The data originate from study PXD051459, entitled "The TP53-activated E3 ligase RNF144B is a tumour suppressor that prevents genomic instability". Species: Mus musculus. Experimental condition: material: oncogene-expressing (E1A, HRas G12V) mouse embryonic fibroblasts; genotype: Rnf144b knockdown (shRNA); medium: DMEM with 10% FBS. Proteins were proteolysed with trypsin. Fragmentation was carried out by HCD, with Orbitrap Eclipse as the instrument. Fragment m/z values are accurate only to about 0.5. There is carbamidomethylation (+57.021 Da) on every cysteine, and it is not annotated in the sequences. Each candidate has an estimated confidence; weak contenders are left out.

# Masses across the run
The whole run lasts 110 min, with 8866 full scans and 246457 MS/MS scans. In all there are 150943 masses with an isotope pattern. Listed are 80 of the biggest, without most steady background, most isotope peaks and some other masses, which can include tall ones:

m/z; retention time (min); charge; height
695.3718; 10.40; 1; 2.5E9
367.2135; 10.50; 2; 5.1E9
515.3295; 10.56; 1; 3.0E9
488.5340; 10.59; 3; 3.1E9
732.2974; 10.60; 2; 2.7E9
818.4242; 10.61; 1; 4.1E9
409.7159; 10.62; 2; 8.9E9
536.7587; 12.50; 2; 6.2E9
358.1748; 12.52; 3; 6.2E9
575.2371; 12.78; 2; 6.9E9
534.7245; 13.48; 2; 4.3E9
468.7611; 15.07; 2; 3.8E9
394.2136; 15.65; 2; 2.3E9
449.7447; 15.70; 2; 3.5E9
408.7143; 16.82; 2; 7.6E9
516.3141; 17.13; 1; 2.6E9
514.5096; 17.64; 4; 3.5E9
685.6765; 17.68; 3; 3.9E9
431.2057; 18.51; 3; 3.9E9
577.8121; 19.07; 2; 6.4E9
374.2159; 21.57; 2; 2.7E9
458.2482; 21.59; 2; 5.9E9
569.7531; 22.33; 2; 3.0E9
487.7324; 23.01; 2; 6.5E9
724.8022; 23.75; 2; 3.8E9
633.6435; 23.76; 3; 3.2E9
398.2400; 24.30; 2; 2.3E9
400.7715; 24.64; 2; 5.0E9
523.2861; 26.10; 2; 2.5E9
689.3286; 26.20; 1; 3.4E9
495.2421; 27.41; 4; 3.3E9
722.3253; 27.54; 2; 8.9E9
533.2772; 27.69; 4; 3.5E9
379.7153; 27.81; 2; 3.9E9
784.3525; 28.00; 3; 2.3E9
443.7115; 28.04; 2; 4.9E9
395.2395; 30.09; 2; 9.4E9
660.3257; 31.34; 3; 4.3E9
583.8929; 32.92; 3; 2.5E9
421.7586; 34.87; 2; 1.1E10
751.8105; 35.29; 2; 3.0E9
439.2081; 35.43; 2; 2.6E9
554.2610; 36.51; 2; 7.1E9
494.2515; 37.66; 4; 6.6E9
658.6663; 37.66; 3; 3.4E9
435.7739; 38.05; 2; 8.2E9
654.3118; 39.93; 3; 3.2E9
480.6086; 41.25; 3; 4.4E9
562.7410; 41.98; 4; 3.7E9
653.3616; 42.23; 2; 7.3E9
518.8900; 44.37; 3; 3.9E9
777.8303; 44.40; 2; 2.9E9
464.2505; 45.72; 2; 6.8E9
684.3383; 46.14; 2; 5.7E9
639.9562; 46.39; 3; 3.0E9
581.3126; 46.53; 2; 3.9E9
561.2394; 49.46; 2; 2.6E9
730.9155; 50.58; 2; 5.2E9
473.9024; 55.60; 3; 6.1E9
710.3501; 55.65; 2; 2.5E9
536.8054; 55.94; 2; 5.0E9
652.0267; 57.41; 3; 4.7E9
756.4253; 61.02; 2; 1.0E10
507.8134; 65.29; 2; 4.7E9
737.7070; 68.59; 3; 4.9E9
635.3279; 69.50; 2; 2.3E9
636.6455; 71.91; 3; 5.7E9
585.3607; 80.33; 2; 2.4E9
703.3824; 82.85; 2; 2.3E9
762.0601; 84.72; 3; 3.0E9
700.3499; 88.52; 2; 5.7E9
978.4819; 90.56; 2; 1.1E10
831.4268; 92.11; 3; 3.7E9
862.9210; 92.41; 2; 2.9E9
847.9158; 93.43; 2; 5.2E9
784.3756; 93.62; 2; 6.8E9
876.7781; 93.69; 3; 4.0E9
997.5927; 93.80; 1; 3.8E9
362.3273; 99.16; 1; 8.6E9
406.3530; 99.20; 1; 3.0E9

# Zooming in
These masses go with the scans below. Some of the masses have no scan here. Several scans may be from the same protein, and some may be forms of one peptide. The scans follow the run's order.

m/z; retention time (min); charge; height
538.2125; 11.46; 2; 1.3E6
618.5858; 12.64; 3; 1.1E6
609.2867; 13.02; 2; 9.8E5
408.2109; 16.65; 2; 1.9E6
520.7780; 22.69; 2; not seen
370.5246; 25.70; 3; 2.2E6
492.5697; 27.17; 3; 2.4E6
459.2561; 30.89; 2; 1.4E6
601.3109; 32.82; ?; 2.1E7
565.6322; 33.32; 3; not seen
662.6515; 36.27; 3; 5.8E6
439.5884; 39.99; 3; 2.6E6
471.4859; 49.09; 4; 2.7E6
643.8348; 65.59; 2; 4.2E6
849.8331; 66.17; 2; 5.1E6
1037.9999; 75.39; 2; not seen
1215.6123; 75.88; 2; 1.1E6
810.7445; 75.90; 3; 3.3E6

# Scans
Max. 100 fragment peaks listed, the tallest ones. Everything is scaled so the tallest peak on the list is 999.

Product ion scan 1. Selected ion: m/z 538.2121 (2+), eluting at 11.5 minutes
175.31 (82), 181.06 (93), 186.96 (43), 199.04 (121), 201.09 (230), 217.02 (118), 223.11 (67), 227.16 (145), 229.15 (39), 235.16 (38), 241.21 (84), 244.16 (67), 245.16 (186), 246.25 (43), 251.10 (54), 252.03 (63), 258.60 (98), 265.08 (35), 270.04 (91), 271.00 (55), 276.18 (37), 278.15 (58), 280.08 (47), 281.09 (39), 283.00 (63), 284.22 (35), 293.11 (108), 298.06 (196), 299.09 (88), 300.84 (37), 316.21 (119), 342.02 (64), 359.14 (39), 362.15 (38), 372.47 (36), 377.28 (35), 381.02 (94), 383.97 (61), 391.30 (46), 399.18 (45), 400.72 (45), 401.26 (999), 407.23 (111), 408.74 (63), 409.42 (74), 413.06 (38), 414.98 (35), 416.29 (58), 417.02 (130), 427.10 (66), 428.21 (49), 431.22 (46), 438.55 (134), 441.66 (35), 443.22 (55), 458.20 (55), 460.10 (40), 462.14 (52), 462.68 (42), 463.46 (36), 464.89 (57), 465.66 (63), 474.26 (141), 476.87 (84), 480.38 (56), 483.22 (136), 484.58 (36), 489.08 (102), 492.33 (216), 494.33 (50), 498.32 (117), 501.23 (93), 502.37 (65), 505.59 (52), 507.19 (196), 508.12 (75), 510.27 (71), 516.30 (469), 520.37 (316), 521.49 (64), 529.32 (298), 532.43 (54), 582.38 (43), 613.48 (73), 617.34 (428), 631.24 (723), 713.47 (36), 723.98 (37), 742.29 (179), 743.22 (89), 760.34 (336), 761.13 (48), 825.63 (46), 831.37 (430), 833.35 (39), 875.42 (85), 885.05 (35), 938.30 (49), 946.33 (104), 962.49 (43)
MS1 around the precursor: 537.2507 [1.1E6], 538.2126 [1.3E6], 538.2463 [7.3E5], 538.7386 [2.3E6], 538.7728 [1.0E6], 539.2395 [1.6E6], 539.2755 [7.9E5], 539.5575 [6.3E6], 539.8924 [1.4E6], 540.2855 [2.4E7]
Fragment ions:
401.26  y3+ +PER
516.30  y4+ +D
258.60  y4++
631.24  y5+ +D
760.34  y6+ +E
831.37  y7+ +A
946.33  y8+ +D
245.16  b2+ +ED
742.29  y6-H2O+
227.16  b2-H2O+
298.06  b3-H2O+
427.10  b4-H2O+
316.21  b3+ or y5++
529.32  precursor-H2O++
743.22  y6-H2O+ 13C
Best match: EDAEDDPER
ID confidence: 99%
Source protein: Nuclear pore complex protein Nup107 (Nup107, Q8BH74)

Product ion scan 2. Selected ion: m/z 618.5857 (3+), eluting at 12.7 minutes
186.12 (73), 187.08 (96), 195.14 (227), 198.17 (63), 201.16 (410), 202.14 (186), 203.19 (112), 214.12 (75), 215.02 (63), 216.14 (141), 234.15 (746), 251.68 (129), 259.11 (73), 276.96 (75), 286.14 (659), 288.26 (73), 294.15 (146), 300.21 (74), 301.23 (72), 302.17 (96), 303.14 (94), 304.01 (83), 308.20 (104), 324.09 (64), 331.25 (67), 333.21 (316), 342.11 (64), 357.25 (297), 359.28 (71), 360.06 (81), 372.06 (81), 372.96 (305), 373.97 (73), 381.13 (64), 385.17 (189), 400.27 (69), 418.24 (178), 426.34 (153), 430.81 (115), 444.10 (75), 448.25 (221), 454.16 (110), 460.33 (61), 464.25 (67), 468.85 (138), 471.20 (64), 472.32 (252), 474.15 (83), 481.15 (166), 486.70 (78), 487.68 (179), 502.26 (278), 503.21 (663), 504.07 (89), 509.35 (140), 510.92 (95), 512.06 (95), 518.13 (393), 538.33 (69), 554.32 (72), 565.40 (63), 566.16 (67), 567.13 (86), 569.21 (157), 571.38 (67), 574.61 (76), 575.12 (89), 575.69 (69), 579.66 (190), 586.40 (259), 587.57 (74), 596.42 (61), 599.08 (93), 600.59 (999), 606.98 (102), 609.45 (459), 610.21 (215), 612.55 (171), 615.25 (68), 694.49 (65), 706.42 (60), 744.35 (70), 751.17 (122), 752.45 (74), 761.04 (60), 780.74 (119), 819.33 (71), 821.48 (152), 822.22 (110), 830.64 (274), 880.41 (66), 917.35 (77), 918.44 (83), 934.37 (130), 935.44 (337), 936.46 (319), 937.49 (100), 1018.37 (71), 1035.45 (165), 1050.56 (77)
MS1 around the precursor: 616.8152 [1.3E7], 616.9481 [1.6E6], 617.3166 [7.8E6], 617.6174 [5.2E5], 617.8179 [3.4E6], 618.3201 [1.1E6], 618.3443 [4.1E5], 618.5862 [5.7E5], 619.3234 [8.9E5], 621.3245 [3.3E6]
Fragment ions:
234.15  y2+ +SK
464.25  y4+ +DD
751.17  y7+ +GDD
880.41  y8+ +E
780.74  y14++
830.64  y15++ +V
195.14  b2+ +GH
294.15  b3+ +V
502.26  b5+ +AH
251.68  b5++
615.25  b6+ +L
308.20  b6++
372.96  b7++ +E
487.68  b9++ +DD
216.14  y2-H2O+
331.25  y3-H2O+
Best match: GHVAHLEDDEGDDDDSK
ID confidence: 99%
Source protein: Mitogen-activated protein kinase kinase kinase kinase 3 (Map4k3, Q99JP0)

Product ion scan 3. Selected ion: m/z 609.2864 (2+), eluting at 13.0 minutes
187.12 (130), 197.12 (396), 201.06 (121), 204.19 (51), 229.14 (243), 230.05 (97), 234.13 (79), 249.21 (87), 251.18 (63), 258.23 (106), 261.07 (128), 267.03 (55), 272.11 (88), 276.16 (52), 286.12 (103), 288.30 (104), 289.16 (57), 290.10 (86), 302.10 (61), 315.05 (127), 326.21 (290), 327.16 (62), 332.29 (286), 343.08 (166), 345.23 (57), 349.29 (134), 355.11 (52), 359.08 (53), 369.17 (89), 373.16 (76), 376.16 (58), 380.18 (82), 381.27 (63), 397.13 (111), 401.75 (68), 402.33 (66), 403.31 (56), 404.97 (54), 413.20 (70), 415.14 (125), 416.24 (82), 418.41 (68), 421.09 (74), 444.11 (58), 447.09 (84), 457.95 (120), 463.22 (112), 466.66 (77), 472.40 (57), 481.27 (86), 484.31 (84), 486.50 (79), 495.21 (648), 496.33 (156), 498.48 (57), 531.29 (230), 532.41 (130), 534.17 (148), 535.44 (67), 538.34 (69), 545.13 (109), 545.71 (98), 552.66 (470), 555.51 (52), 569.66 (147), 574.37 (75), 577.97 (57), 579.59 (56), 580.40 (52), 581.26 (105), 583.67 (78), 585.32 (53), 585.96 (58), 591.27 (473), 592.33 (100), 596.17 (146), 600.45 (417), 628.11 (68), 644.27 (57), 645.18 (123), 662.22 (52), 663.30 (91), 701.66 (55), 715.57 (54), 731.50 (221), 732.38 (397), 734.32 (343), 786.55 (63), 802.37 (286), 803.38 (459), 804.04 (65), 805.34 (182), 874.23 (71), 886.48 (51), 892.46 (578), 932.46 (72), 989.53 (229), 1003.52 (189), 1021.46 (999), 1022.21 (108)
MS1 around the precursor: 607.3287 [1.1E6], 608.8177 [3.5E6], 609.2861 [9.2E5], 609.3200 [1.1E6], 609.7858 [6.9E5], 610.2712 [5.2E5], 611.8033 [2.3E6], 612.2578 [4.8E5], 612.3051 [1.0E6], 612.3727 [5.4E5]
Fragment ions:
204.19  y2+ +GK
261.07  y3+ +G
534.17  y6+ +SDA
663.30  y7+ +E
734.32  y8+ +A
805.34  y9+ +A
892.46  y10+ +S
1021.46  y11+ +E
197.12  b2+ +PV
326.21  b3+ +E
413.20  b4+ +S
484.31  b5+ +A
886.48  b9+
187.12  y2-NH3+
332.29  y4+ or y7++
447.09  y5+ or y10++
600.45  precursor-H2O++
Best match: PVESAAESDAGGK
ID confidence: 99%
Source protein: Solute carrier family 38 member 10 (Slc38a10, Q5I012)

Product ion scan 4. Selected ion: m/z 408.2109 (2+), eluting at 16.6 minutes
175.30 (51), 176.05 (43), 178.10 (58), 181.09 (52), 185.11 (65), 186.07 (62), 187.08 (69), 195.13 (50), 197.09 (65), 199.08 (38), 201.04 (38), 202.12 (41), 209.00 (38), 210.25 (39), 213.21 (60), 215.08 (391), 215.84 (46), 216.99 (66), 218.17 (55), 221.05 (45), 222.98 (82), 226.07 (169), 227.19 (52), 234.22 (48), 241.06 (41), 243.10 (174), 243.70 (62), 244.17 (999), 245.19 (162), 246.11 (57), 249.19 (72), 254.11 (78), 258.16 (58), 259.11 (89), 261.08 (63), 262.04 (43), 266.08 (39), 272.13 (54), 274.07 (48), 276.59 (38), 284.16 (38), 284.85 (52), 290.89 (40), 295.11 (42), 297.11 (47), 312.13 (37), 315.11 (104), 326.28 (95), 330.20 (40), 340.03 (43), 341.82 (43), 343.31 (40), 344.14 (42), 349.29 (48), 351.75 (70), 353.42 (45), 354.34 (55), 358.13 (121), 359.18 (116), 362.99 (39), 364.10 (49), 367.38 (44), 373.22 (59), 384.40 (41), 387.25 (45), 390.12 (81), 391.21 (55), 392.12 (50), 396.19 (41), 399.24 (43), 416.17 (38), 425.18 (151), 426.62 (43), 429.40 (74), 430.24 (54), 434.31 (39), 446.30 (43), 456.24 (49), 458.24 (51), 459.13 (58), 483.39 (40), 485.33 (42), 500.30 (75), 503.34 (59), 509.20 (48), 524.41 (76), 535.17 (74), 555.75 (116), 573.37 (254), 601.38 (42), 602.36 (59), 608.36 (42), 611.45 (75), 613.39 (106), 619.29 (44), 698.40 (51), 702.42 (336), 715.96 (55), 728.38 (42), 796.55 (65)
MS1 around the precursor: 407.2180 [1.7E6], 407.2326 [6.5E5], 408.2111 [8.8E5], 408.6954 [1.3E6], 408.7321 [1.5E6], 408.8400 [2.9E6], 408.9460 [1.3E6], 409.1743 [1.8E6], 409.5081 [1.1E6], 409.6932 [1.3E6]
Fragment ions:
244.17  y2+ +PK
359.18  y3+ +D
458.24  y4+ +V
573.37  y5+ +D
702.42  y6+ +E
243.10  b2+ +IE
358.13  b3+ +D
215.08  a2+
330.20  a3+
226.07  y2-H2O+ or b2-NH3+
Best match: IEDVDPK
ID confidence: 95%
Source protein: Necdin (Ndn, P25233)

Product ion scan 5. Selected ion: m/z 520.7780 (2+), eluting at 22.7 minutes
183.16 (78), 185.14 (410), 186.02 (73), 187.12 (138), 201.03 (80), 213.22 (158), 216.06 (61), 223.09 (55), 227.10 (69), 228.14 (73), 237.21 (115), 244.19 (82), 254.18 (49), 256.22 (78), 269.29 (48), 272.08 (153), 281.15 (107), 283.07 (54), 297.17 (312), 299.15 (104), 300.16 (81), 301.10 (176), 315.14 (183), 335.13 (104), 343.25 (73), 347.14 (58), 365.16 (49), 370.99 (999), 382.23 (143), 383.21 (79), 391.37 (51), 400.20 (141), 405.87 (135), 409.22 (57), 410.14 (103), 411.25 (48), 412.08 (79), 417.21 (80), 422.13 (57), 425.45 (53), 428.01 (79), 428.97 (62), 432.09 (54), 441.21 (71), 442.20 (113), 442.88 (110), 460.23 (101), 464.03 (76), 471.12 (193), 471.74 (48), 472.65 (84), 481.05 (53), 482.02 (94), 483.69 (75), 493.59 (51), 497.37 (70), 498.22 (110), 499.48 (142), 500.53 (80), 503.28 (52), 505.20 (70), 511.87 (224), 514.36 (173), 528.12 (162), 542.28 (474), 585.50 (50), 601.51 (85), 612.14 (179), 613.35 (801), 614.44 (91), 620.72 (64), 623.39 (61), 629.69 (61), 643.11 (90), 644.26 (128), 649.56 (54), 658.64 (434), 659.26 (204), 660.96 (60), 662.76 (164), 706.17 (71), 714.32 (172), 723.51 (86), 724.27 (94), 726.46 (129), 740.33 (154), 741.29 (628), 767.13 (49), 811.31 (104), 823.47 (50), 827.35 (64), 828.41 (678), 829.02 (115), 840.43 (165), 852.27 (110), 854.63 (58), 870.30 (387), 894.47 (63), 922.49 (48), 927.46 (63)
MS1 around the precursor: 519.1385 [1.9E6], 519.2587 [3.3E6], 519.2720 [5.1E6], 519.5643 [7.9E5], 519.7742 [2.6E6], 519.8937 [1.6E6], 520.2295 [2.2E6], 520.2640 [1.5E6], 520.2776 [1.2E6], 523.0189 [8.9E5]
Fragment ions:
272.08  y2+ +PR
343.25  y3+ +A
471.12  y4+ +Q
542.28  y5+ +A
613.35  y6+ +A
726.46  y7+ +L
840.43  y8+ +N
201.03  b2+ +EA
315.14  b3+ +N
254.18  y2-H2O+
823.47  y8-NH3+
894.47  y9-NH3+
297.17  b3-H2O+
410.14  b4-H2O+
400.20  a4+
511.87  precursor-H2O++
614.44  y6+ 13C
Best match: EANLAAQAPR
ID confidence: 95%
Source protein: Necdin (Ndn, P25233)

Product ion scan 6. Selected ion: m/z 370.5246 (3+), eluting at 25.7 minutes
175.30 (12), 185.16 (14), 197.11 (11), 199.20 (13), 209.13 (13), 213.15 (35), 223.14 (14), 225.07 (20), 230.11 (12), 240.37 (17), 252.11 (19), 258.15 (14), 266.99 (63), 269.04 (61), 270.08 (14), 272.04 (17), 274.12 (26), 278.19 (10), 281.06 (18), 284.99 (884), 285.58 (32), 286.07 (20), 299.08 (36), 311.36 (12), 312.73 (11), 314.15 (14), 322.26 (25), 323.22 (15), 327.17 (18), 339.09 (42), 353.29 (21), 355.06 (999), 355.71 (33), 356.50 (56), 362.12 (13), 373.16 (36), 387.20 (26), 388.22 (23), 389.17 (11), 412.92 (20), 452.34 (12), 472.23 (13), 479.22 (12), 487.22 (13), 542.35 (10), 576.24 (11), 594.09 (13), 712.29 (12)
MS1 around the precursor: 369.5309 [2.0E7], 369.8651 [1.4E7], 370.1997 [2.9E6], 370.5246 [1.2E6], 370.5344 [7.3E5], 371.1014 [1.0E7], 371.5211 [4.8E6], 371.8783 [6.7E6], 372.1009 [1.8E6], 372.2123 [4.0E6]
Fragment ions:
373.16  y3+ +PEK
356.50  y6++ +SHN
355.06  y3-H2O+
269.04  b3-NH3+
Best match: N[Deamidated]GLLSHNPEK
ID confidence: 80%
Competing matches: NGLLSHN[Deamidated]PEK (prob. 5%)
Too few site-determining ions to place the modification firmly.
Source protein: 55 kDa erythrocyte membrane protein (Mpp1, P70290)

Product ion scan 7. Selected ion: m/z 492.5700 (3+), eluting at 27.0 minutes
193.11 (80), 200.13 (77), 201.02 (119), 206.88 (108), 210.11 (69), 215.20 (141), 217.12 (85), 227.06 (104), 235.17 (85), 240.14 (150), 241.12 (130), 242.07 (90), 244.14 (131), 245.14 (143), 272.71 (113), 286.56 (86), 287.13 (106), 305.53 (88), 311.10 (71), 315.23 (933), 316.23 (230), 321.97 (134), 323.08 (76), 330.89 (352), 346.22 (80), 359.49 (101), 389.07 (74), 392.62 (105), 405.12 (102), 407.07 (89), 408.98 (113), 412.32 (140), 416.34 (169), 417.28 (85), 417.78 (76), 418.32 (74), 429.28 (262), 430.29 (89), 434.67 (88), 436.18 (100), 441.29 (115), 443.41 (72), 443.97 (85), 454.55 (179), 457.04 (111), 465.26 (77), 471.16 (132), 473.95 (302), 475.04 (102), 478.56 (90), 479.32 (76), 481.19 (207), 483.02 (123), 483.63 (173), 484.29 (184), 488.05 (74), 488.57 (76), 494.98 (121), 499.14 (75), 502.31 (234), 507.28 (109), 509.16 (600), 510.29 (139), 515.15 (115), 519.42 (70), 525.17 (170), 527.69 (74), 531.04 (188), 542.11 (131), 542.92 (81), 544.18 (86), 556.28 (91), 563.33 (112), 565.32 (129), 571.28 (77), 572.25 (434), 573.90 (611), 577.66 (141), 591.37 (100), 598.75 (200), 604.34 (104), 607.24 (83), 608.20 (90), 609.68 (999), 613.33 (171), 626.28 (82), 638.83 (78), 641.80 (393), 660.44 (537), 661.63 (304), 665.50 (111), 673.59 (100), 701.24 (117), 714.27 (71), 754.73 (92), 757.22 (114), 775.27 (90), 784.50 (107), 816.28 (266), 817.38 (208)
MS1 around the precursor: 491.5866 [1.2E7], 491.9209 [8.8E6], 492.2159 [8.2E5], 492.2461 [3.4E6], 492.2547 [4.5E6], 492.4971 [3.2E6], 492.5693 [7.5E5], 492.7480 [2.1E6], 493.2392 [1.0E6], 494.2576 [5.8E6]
Fragment ions:
416.34  y4+
563.33  y5+ +F
330.89  y6++ +P
244.14  b2+ +RS
412.32  b4+ +AP
701.24  b6+ +CE
816.28  b7+ +D
665.50  b12++
200.13  y2-H2O+
315.23  y3+ or b3+
660.44  y6+ or y12++
Best match: RSAPCEDPFTPAK
ID confidence: 99%
Source protein: Nuclear pore complex protein Nup153 (Nup153, E9Q3G8)

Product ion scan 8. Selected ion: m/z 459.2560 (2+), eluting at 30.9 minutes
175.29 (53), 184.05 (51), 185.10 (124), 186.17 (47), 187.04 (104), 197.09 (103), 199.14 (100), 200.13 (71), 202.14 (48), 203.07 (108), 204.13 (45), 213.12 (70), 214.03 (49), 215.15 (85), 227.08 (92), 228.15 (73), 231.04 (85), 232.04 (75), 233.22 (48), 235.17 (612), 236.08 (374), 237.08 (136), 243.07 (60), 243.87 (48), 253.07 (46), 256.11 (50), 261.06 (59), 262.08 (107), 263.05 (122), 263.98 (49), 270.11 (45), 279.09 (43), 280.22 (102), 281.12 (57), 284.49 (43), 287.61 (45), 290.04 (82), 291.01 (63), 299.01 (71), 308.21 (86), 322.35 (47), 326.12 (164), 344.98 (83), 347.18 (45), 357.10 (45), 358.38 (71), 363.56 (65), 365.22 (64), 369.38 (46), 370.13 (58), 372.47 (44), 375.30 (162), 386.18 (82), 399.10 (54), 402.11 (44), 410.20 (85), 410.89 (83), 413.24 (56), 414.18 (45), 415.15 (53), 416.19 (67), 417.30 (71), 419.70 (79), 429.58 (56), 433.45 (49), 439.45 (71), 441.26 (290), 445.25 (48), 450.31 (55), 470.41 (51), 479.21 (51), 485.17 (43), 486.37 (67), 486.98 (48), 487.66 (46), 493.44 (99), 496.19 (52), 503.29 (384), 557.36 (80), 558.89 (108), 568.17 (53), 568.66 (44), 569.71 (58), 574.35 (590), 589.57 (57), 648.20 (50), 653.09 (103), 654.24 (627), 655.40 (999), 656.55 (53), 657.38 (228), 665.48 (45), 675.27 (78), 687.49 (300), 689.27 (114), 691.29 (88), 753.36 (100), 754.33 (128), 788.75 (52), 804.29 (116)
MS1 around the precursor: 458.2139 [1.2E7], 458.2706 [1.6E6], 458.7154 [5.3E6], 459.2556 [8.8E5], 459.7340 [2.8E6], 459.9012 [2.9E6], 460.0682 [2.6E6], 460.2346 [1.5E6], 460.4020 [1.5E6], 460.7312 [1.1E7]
Fragment ions:
262.08  y2+ +SR
375.30  y3+ +L
503.29  y4+ +Q
574.35  y5+ +A
687.49  y6+ +L
231.04  b2+ +ET
415.15  b4+ +LA
557.36  y5-NH3+
213.12  b2-H2O+
326.12  b3-H2O+
203.07  a2+
Best match: ETLAQLSR
ID confidence: 99%
Source protein: Protein ECT2 (Ect2, Q07139)

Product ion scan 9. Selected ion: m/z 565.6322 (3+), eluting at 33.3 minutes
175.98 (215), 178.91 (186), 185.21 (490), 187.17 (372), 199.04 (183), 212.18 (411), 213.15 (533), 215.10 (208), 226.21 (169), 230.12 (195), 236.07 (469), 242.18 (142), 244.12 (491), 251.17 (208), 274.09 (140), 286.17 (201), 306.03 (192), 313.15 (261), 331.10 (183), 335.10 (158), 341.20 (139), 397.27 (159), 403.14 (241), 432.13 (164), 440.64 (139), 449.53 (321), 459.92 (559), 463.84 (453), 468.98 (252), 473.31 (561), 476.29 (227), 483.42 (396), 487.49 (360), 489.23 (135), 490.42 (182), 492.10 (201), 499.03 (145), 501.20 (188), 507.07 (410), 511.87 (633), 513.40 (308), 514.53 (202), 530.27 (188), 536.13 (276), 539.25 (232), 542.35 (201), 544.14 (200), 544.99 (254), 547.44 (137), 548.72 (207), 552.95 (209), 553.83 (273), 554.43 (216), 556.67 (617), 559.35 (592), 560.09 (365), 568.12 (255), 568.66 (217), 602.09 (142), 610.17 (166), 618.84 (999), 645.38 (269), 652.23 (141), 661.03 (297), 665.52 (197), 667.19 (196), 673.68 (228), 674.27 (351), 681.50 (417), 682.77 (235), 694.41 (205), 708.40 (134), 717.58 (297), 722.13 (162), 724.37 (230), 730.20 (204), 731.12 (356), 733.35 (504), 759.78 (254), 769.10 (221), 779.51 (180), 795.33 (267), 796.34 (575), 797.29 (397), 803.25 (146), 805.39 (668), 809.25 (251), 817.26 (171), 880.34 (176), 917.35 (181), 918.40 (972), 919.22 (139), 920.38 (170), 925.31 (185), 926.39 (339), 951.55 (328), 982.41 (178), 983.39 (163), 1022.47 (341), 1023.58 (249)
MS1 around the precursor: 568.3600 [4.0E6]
Fragment ions:
244.12  y2+ +PK
473.31  y5+ +ASA
544.14  y6+ +A
681.50  y7+ +H
809.25  y8+ +Q
880.34  y9+ +A
440.64  y9++
951.55  y10+ +A
476.29  y10++
1022.47  y11+ +A
511.87  y11++
568.66  y12++ +I
618.84  y13++ +T
733.35  y15++ +TQ
769.10  y16++ +A
230.12  b3+ +ASA
331.10  b4+ +T
313.15  b4-H2O+
1023.58  y11+ 13C
Best match: ASATQTIAAAQHAASAPK
ID confidence: 99%
Source protein: Talin-1 (Tln1, P26039)

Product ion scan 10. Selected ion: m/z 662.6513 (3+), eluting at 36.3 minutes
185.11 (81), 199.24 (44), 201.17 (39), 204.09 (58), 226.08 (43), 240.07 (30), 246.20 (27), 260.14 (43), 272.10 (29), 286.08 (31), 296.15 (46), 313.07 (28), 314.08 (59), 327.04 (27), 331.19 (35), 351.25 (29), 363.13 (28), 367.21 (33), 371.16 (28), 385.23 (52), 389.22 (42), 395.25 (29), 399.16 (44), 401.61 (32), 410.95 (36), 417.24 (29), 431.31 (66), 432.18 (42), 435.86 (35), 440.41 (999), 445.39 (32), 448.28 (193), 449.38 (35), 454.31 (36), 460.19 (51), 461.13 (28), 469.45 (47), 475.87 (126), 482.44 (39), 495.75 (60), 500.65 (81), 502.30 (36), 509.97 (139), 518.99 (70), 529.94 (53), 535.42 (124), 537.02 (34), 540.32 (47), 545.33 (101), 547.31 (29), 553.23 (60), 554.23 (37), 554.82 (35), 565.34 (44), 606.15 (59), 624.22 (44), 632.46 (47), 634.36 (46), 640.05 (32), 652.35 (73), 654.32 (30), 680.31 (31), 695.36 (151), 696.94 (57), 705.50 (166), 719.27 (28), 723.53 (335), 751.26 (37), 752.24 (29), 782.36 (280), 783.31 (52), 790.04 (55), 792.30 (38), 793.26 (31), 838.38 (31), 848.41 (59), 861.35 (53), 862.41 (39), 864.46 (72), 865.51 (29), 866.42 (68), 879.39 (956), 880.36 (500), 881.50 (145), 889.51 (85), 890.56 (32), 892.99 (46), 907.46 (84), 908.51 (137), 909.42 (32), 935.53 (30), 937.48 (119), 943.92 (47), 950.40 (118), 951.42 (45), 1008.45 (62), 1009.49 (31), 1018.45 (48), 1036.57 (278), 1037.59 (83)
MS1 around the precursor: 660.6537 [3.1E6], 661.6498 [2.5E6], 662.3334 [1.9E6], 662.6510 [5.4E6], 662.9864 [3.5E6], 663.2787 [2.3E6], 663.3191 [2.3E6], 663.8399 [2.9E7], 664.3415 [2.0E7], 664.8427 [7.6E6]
Fragment ions:
204.09  y2+ +GK
351.25  y3+ +F
448.28  y4+ +P
535.42  y5+ +S
695.36  y6+ +C
782.36  y7+ +S
879.39  y8+ +P
440.41  y8++
950.40  y9+ +A
475.87  y9++
908.51  y18++
943.92  y19++ +A
565.34  b6+
652.35  b7+ +S
723.53  b8+ +A
907.46  b10+ +PS
1036.57  b11+ +E
547.31  b6-H2O+
634.36  b7-H2O+
889.51  b10-H2O+
509.97  b11-H2O++
545.33  b12-H2O++
449.38  y4+ 13C
783.31  y7+ 13C
880.36  y8+ 13C
890.56  b10-H2O+ 13C
951.42  y9+ 13C
1037.59  b11+ 13C
Best match: VASVAHSAPSEAPSCSPFGK
ID confidence: 99%
Source protein: 55 kDa erythrocyte membrane protein (Mpp1, P70290)

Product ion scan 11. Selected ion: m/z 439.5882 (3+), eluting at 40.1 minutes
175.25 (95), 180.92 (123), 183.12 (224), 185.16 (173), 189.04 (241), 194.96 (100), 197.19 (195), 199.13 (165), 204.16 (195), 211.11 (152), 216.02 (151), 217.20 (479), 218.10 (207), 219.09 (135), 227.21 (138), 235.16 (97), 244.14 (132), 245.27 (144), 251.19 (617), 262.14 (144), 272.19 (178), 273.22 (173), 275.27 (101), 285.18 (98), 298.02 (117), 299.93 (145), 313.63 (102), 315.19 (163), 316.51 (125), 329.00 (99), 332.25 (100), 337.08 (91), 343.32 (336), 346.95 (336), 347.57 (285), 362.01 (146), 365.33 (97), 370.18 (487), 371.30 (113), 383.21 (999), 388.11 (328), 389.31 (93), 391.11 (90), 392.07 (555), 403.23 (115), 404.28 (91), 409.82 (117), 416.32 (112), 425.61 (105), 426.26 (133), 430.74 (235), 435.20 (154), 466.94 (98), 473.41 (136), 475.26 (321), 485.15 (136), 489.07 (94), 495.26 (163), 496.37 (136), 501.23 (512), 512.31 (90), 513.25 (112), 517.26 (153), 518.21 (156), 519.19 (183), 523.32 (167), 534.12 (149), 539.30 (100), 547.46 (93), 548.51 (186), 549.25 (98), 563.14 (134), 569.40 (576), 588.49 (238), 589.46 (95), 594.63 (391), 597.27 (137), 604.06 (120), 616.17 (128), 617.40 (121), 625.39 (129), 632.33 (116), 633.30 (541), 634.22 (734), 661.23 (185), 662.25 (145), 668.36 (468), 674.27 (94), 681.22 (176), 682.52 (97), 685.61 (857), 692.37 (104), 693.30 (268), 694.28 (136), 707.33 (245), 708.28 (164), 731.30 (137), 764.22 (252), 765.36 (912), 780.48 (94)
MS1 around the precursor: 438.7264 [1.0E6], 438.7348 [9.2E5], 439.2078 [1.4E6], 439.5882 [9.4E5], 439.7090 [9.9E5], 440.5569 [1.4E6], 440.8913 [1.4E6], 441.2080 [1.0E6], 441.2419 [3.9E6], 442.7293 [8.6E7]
Fragment ions:
475.26  y4+
588.49  y5+ +L
685.61  y6+ +P
343.32  y6++
501.23  b4+
632.33  b5+ +M
365.33  b6++ +P
251.19  b2+ or b4++
370.18  y3-H2O+ or b3-H2O+
388.11  y3+ or b3+
589.46  y5+ 13C
Best match: HIHLMPLSQIK
ID confidence: 90%
Source protein: Protein ECT2 (Ect2, Q07139)

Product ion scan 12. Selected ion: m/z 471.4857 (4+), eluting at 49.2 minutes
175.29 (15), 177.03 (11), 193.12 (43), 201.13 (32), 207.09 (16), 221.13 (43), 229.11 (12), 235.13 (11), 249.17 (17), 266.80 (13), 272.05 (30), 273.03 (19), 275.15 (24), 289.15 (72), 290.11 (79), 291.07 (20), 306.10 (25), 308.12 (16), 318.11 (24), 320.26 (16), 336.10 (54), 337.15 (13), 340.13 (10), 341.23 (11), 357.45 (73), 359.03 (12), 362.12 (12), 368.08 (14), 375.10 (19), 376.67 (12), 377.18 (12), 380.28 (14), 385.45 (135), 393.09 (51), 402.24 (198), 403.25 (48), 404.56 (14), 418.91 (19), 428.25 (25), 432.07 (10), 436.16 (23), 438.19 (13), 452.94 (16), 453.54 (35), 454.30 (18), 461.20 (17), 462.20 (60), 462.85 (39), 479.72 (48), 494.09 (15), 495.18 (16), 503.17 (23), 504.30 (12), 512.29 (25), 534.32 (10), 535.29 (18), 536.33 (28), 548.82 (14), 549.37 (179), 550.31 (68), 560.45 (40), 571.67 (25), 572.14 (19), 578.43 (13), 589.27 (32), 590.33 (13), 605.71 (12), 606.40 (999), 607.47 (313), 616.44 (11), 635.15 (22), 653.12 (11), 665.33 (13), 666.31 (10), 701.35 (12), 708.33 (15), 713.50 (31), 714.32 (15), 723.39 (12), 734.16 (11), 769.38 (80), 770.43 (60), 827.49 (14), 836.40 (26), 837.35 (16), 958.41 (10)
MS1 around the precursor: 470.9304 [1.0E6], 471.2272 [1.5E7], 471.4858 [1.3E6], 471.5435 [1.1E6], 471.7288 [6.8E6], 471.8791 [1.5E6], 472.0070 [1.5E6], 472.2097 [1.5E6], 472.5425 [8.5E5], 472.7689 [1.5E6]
Fragment ions:
290.11  y2+ +DR
635.15  y5+ +CGQ
318.11  y5++
479.72  y8++ +SHV
536.33  y9++ +L
272.05  y2-H2O+
Best match: ELHVVYALSHVCGQDR
ID confidence: 90%
Source protein: Ras GTPase-activating protein 1 (Rasa1, E9PYG6)

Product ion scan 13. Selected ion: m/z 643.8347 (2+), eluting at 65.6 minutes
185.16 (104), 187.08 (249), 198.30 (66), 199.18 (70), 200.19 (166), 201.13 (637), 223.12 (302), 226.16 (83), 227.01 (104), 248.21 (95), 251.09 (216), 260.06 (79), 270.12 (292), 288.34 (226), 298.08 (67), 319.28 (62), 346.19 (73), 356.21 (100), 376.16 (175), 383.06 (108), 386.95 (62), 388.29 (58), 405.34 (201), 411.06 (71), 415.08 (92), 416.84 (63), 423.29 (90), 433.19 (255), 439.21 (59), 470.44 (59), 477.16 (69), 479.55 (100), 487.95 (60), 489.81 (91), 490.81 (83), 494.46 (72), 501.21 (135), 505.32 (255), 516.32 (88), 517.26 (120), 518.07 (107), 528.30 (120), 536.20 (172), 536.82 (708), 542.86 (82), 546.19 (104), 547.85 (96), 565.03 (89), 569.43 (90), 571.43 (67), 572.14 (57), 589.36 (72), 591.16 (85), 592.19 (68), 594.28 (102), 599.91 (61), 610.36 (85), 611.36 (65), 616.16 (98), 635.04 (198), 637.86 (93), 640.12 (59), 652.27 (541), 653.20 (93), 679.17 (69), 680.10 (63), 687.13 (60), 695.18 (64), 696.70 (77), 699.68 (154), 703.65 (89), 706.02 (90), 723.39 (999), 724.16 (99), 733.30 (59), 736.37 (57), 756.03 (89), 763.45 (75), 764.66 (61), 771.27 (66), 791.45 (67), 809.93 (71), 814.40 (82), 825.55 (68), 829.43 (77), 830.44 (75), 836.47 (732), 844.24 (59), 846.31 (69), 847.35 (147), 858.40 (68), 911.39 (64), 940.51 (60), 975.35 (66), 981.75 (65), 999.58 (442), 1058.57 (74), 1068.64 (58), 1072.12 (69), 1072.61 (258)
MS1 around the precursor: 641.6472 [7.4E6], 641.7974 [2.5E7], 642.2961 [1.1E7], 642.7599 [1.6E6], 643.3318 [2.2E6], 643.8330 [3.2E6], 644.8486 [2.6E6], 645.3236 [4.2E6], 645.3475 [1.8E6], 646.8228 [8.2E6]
Fragment ions:
248.21  y2+ +TK
319.28  y3+ +A
376.16  y4+ +G
505.32  y5+ +E
652.27  y6+ +F
723.39  y7+ +A
836.47  y8+ +L
999.58  y9+ +Y
201.13  b2+ +SL
911.39  b8+
1068.64  y10-H2O+
270.12  b3-H2O+
433.19  b4-H2O+
423.29  a4+
940.51  a9+
635.04  precursor-H2O++
653.20  y6+ 13C
Best match: SLSYLAFEGATK
ID confidence: 99%
Source protein: Exosome complex component RRP40 (Exosc3, Q7TQK4)

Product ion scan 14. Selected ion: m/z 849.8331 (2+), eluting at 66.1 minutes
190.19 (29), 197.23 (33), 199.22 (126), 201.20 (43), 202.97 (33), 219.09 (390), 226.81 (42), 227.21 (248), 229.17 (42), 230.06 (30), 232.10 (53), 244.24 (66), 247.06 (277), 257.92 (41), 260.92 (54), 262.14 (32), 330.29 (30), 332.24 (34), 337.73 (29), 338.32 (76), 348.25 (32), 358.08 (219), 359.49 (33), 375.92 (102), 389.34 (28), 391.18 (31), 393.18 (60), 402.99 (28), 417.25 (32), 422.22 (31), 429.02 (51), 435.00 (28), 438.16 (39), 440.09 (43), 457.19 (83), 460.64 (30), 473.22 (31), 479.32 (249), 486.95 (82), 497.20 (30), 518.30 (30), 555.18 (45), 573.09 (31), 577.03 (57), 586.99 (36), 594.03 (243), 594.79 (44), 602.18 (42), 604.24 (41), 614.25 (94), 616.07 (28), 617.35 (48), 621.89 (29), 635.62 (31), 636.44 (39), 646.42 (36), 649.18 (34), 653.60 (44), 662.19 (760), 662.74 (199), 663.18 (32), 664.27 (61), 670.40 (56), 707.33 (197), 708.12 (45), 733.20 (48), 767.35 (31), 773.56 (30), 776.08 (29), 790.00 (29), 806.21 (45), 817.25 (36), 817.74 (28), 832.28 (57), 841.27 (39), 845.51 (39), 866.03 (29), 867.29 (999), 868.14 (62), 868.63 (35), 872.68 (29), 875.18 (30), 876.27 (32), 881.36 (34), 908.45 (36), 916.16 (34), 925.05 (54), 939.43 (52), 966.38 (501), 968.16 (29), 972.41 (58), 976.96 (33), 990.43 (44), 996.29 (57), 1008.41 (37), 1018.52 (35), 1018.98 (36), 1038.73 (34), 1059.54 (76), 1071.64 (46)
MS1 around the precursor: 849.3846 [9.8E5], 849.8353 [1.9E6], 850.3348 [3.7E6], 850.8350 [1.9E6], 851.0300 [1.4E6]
Fragment ions:
232.10  y2+ +GR
479.32  y4+ +SC
594.03  y5+ +D
707.33  y6+ +I
867.29  y7+ +C
966.38  y8+ +V
662.19  y11++ +PEM
247.06  b2+ +DM
375.92  b3+ +E
473.22  b4+ +P
602.18  b5+ +E
733.20  b6+ +M
832.28  b7+ +V
358.08  b3-H2O+
219.09  a2+
868.14  y7+ 13C
Best match: DMEPEMVCIDSCGR
ID confidence: 99%
Source protein: Exosome complex component RRP40 (Exosc3, Q7TQK4)

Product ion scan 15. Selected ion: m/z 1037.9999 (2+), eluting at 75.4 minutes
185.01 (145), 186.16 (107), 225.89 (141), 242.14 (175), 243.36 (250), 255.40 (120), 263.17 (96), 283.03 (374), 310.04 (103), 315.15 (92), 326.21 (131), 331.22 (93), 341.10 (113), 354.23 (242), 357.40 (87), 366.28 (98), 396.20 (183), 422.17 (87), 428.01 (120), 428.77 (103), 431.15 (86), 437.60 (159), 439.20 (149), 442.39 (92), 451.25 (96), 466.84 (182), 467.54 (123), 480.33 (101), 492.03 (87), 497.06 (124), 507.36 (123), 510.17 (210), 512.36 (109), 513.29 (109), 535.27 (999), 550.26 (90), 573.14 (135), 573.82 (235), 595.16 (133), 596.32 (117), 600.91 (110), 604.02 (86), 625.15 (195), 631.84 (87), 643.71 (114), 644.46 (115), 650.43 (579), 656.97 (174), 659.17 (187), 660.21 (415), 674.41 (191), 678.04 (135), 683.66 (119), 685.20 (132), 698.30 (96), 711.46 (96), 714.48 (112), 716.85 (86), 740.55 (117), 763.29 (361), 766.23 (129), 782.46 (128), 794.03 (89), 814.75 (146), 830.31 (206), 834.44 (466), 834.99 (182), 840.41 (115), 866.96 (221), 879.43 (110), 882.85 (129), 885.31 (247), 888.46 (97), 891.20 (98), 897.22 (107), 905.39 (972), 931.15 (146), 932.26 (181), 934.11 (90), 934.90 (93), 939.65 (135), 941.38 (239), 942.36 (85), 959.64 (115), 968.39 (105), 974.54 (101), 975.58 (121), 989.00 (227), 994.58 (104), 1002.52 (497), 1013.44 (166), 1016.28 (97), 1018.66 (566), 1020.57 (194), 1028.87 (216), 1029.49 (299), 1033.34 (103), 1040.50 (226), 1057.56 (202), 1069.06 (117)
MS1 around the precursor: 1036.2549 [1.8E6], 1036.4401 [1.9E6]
Fragment ions:
535.27  y4+
650.43  y5+ +N[Deamidated]
763.29  y6+ +L
834.44  y7+ +A
905.39  y8+ +A
1018.66  y9+ +I
660.21  y12++ +ETA
1002.52  y18++
354.23  b4+
885.31  b8+
1057.56  b10+ +TA
968.39  b9-H2O+
1040.50  b10-NH3+
326.21  a4+
439.20  a5+
Best match: APGQLECETAIAALN[Deamidated]SCLR
ID confidence: 99%
Source protein: Talin-1 (Tln1, P26039)

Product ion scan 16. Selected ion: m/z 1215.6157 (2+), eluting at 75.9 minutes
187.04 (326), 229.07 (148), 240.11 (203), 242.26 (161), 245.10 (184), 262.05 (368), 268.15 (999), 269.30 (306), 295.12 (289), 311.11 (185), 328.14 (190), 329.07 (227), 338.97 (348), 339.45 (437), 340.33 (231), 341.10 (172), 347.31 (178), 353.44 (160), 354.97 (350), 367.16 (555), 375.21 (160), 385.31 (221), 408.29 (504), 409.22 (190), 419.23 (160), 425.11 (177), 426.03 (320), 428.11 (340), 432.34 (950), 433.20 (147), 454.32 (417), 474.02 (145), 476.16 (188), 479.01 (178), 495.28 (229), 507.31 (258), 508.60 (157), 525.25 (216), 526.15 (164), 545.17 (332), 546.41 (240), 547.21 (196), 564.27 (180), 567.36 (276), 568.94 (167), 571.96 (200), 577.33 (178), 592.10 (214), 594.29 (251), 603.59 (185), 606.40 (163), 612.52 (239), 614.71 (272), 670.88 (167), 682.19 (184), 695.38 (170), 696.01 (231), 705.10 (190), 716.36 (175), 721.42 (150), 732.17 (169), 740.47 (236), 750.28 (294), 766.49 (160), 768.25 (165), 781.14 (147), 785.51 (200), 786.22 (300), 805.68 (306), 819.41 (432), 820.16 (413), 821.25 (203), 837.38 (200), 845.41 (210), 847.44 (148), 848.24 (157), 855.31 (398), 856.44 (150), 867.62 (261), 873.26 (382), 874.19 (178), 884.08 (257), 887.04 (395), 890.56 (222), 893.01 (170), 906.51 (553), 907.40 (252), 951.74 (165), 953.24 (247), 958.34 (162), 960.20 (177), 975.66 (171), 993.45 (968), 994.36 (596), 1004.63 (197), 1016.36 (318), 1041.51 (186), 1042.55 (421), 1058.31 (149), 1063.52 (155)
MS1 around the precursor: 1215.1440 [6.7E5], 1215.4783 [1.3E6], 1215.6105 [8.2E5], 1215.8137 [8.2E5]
Fragment ions:
262.05  y2+ +DK
375.21  y3+ +L
432.34  y4+ +G
545.17  y5+ +L
819.41  y8+ +GGC
906.51  y9+ +S
993.45  y10+ +S
268.15  b3+ +PGL
367.16  b4+ +V
454.32  b5+ +S
525.25  b6+ +A
612.52  b7+ +S
786.22  b9+ +SS
873.26  b10+ +S
1041.51  b12+ +PA
507.31  b6-H2O+
594.29  b7-H2O+
768.25  b9-H2O+
240.11  a3+
845.41  a10+
433.20  y4+ 13C
874.19  b10+ 13C
907.40  y9+ 13C
994.36  y10+ 13C
Best match: PGLVSASSSSPAPVSLSSGGCLGLDK
ID confidence: 99%
Source protein: Nuclear pore complex protein Nup153 (Nup153, E9Q3G8)

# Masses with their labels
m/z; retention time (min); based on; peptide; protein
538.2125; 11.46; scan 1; EDAEDDPER; Nup107
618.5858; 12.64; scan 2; GHVAHLEDDEGDDDDSK; Map4k3
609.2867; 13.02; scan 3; PVESAAESDAGGK; Slc38a10
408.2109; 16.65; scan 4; IEDVDPK; Ndn
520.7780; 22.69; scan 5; EANLAAQAPR; Ndn
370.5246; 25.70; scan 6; N[Deamidated]GLLSHNPEK (site uncertain); Mpp1
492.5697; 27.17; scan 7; RSAPCEDPFTPAK; Nup153
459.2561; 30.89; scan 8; ETLAQLSR; Ect2
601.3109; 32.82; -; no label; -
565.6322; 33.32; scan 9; ASATQTIAAAQHAASAPK; Tln1
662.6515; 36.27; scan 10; VASVAHSAPSEAPSCSPFGK; Mpp1
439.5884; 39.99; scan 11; HIHLMPLSQIK; Ect2
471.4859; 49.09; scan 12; ELHVVYALSHVCGQDR; Rasa1
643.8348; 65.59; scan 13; SLSYLAFEGATK; Exosc3
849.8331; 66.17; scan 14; DMEPEMVCIDSCGR; Exosc3
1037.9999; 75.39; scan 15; APGQLECETAIAALN[Deamidated]SCLR; Tln1
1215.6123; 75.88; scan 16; PGLVSASSSSPAPVSLSSGGCLGLDK; Nup153
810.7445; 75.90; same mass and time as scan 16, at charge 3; PGLVSASSSSPAPVSLSSGGCLGLDK; Nup153

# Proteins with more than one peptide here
- Scans 4 and 5: 2 peptides of Necdin (Ndn, P25233). These scans cover residues 66-72 and 310-319 of its 325 residues.
- Scans 6 and 10: 2 peptides of 55 kDa erythrocyte membrane protein (Mpp1, P70290). These scans cover residues 228-247 and 300-309 of its 466 residues.
- Scans 7 and 16: 2 peptides of Nuclear pore complex protein Nup153 (Nup153, E9Q3G8). These scans cover residues 585-597 and 813-838 of its 1462 residues.
- Scans 8 and 11: 2 peptides of Protein ECT2 (Ect2, Q07139). These scans cover residues 385-392 and 729-739 of its 913 residues.
- Scans 9 and 15: 2 peptides of Talin-1 (Tln1, P26039). These scans cover residues 926-943 and 1655-1673 of its 2541 residues.
- Scans 13 and 14: 2 peptides of Exosome complex component RRP40 (Exosc3, Q7TQK4). These scans cover residues 139-150 and 172-185 of its 274 residues.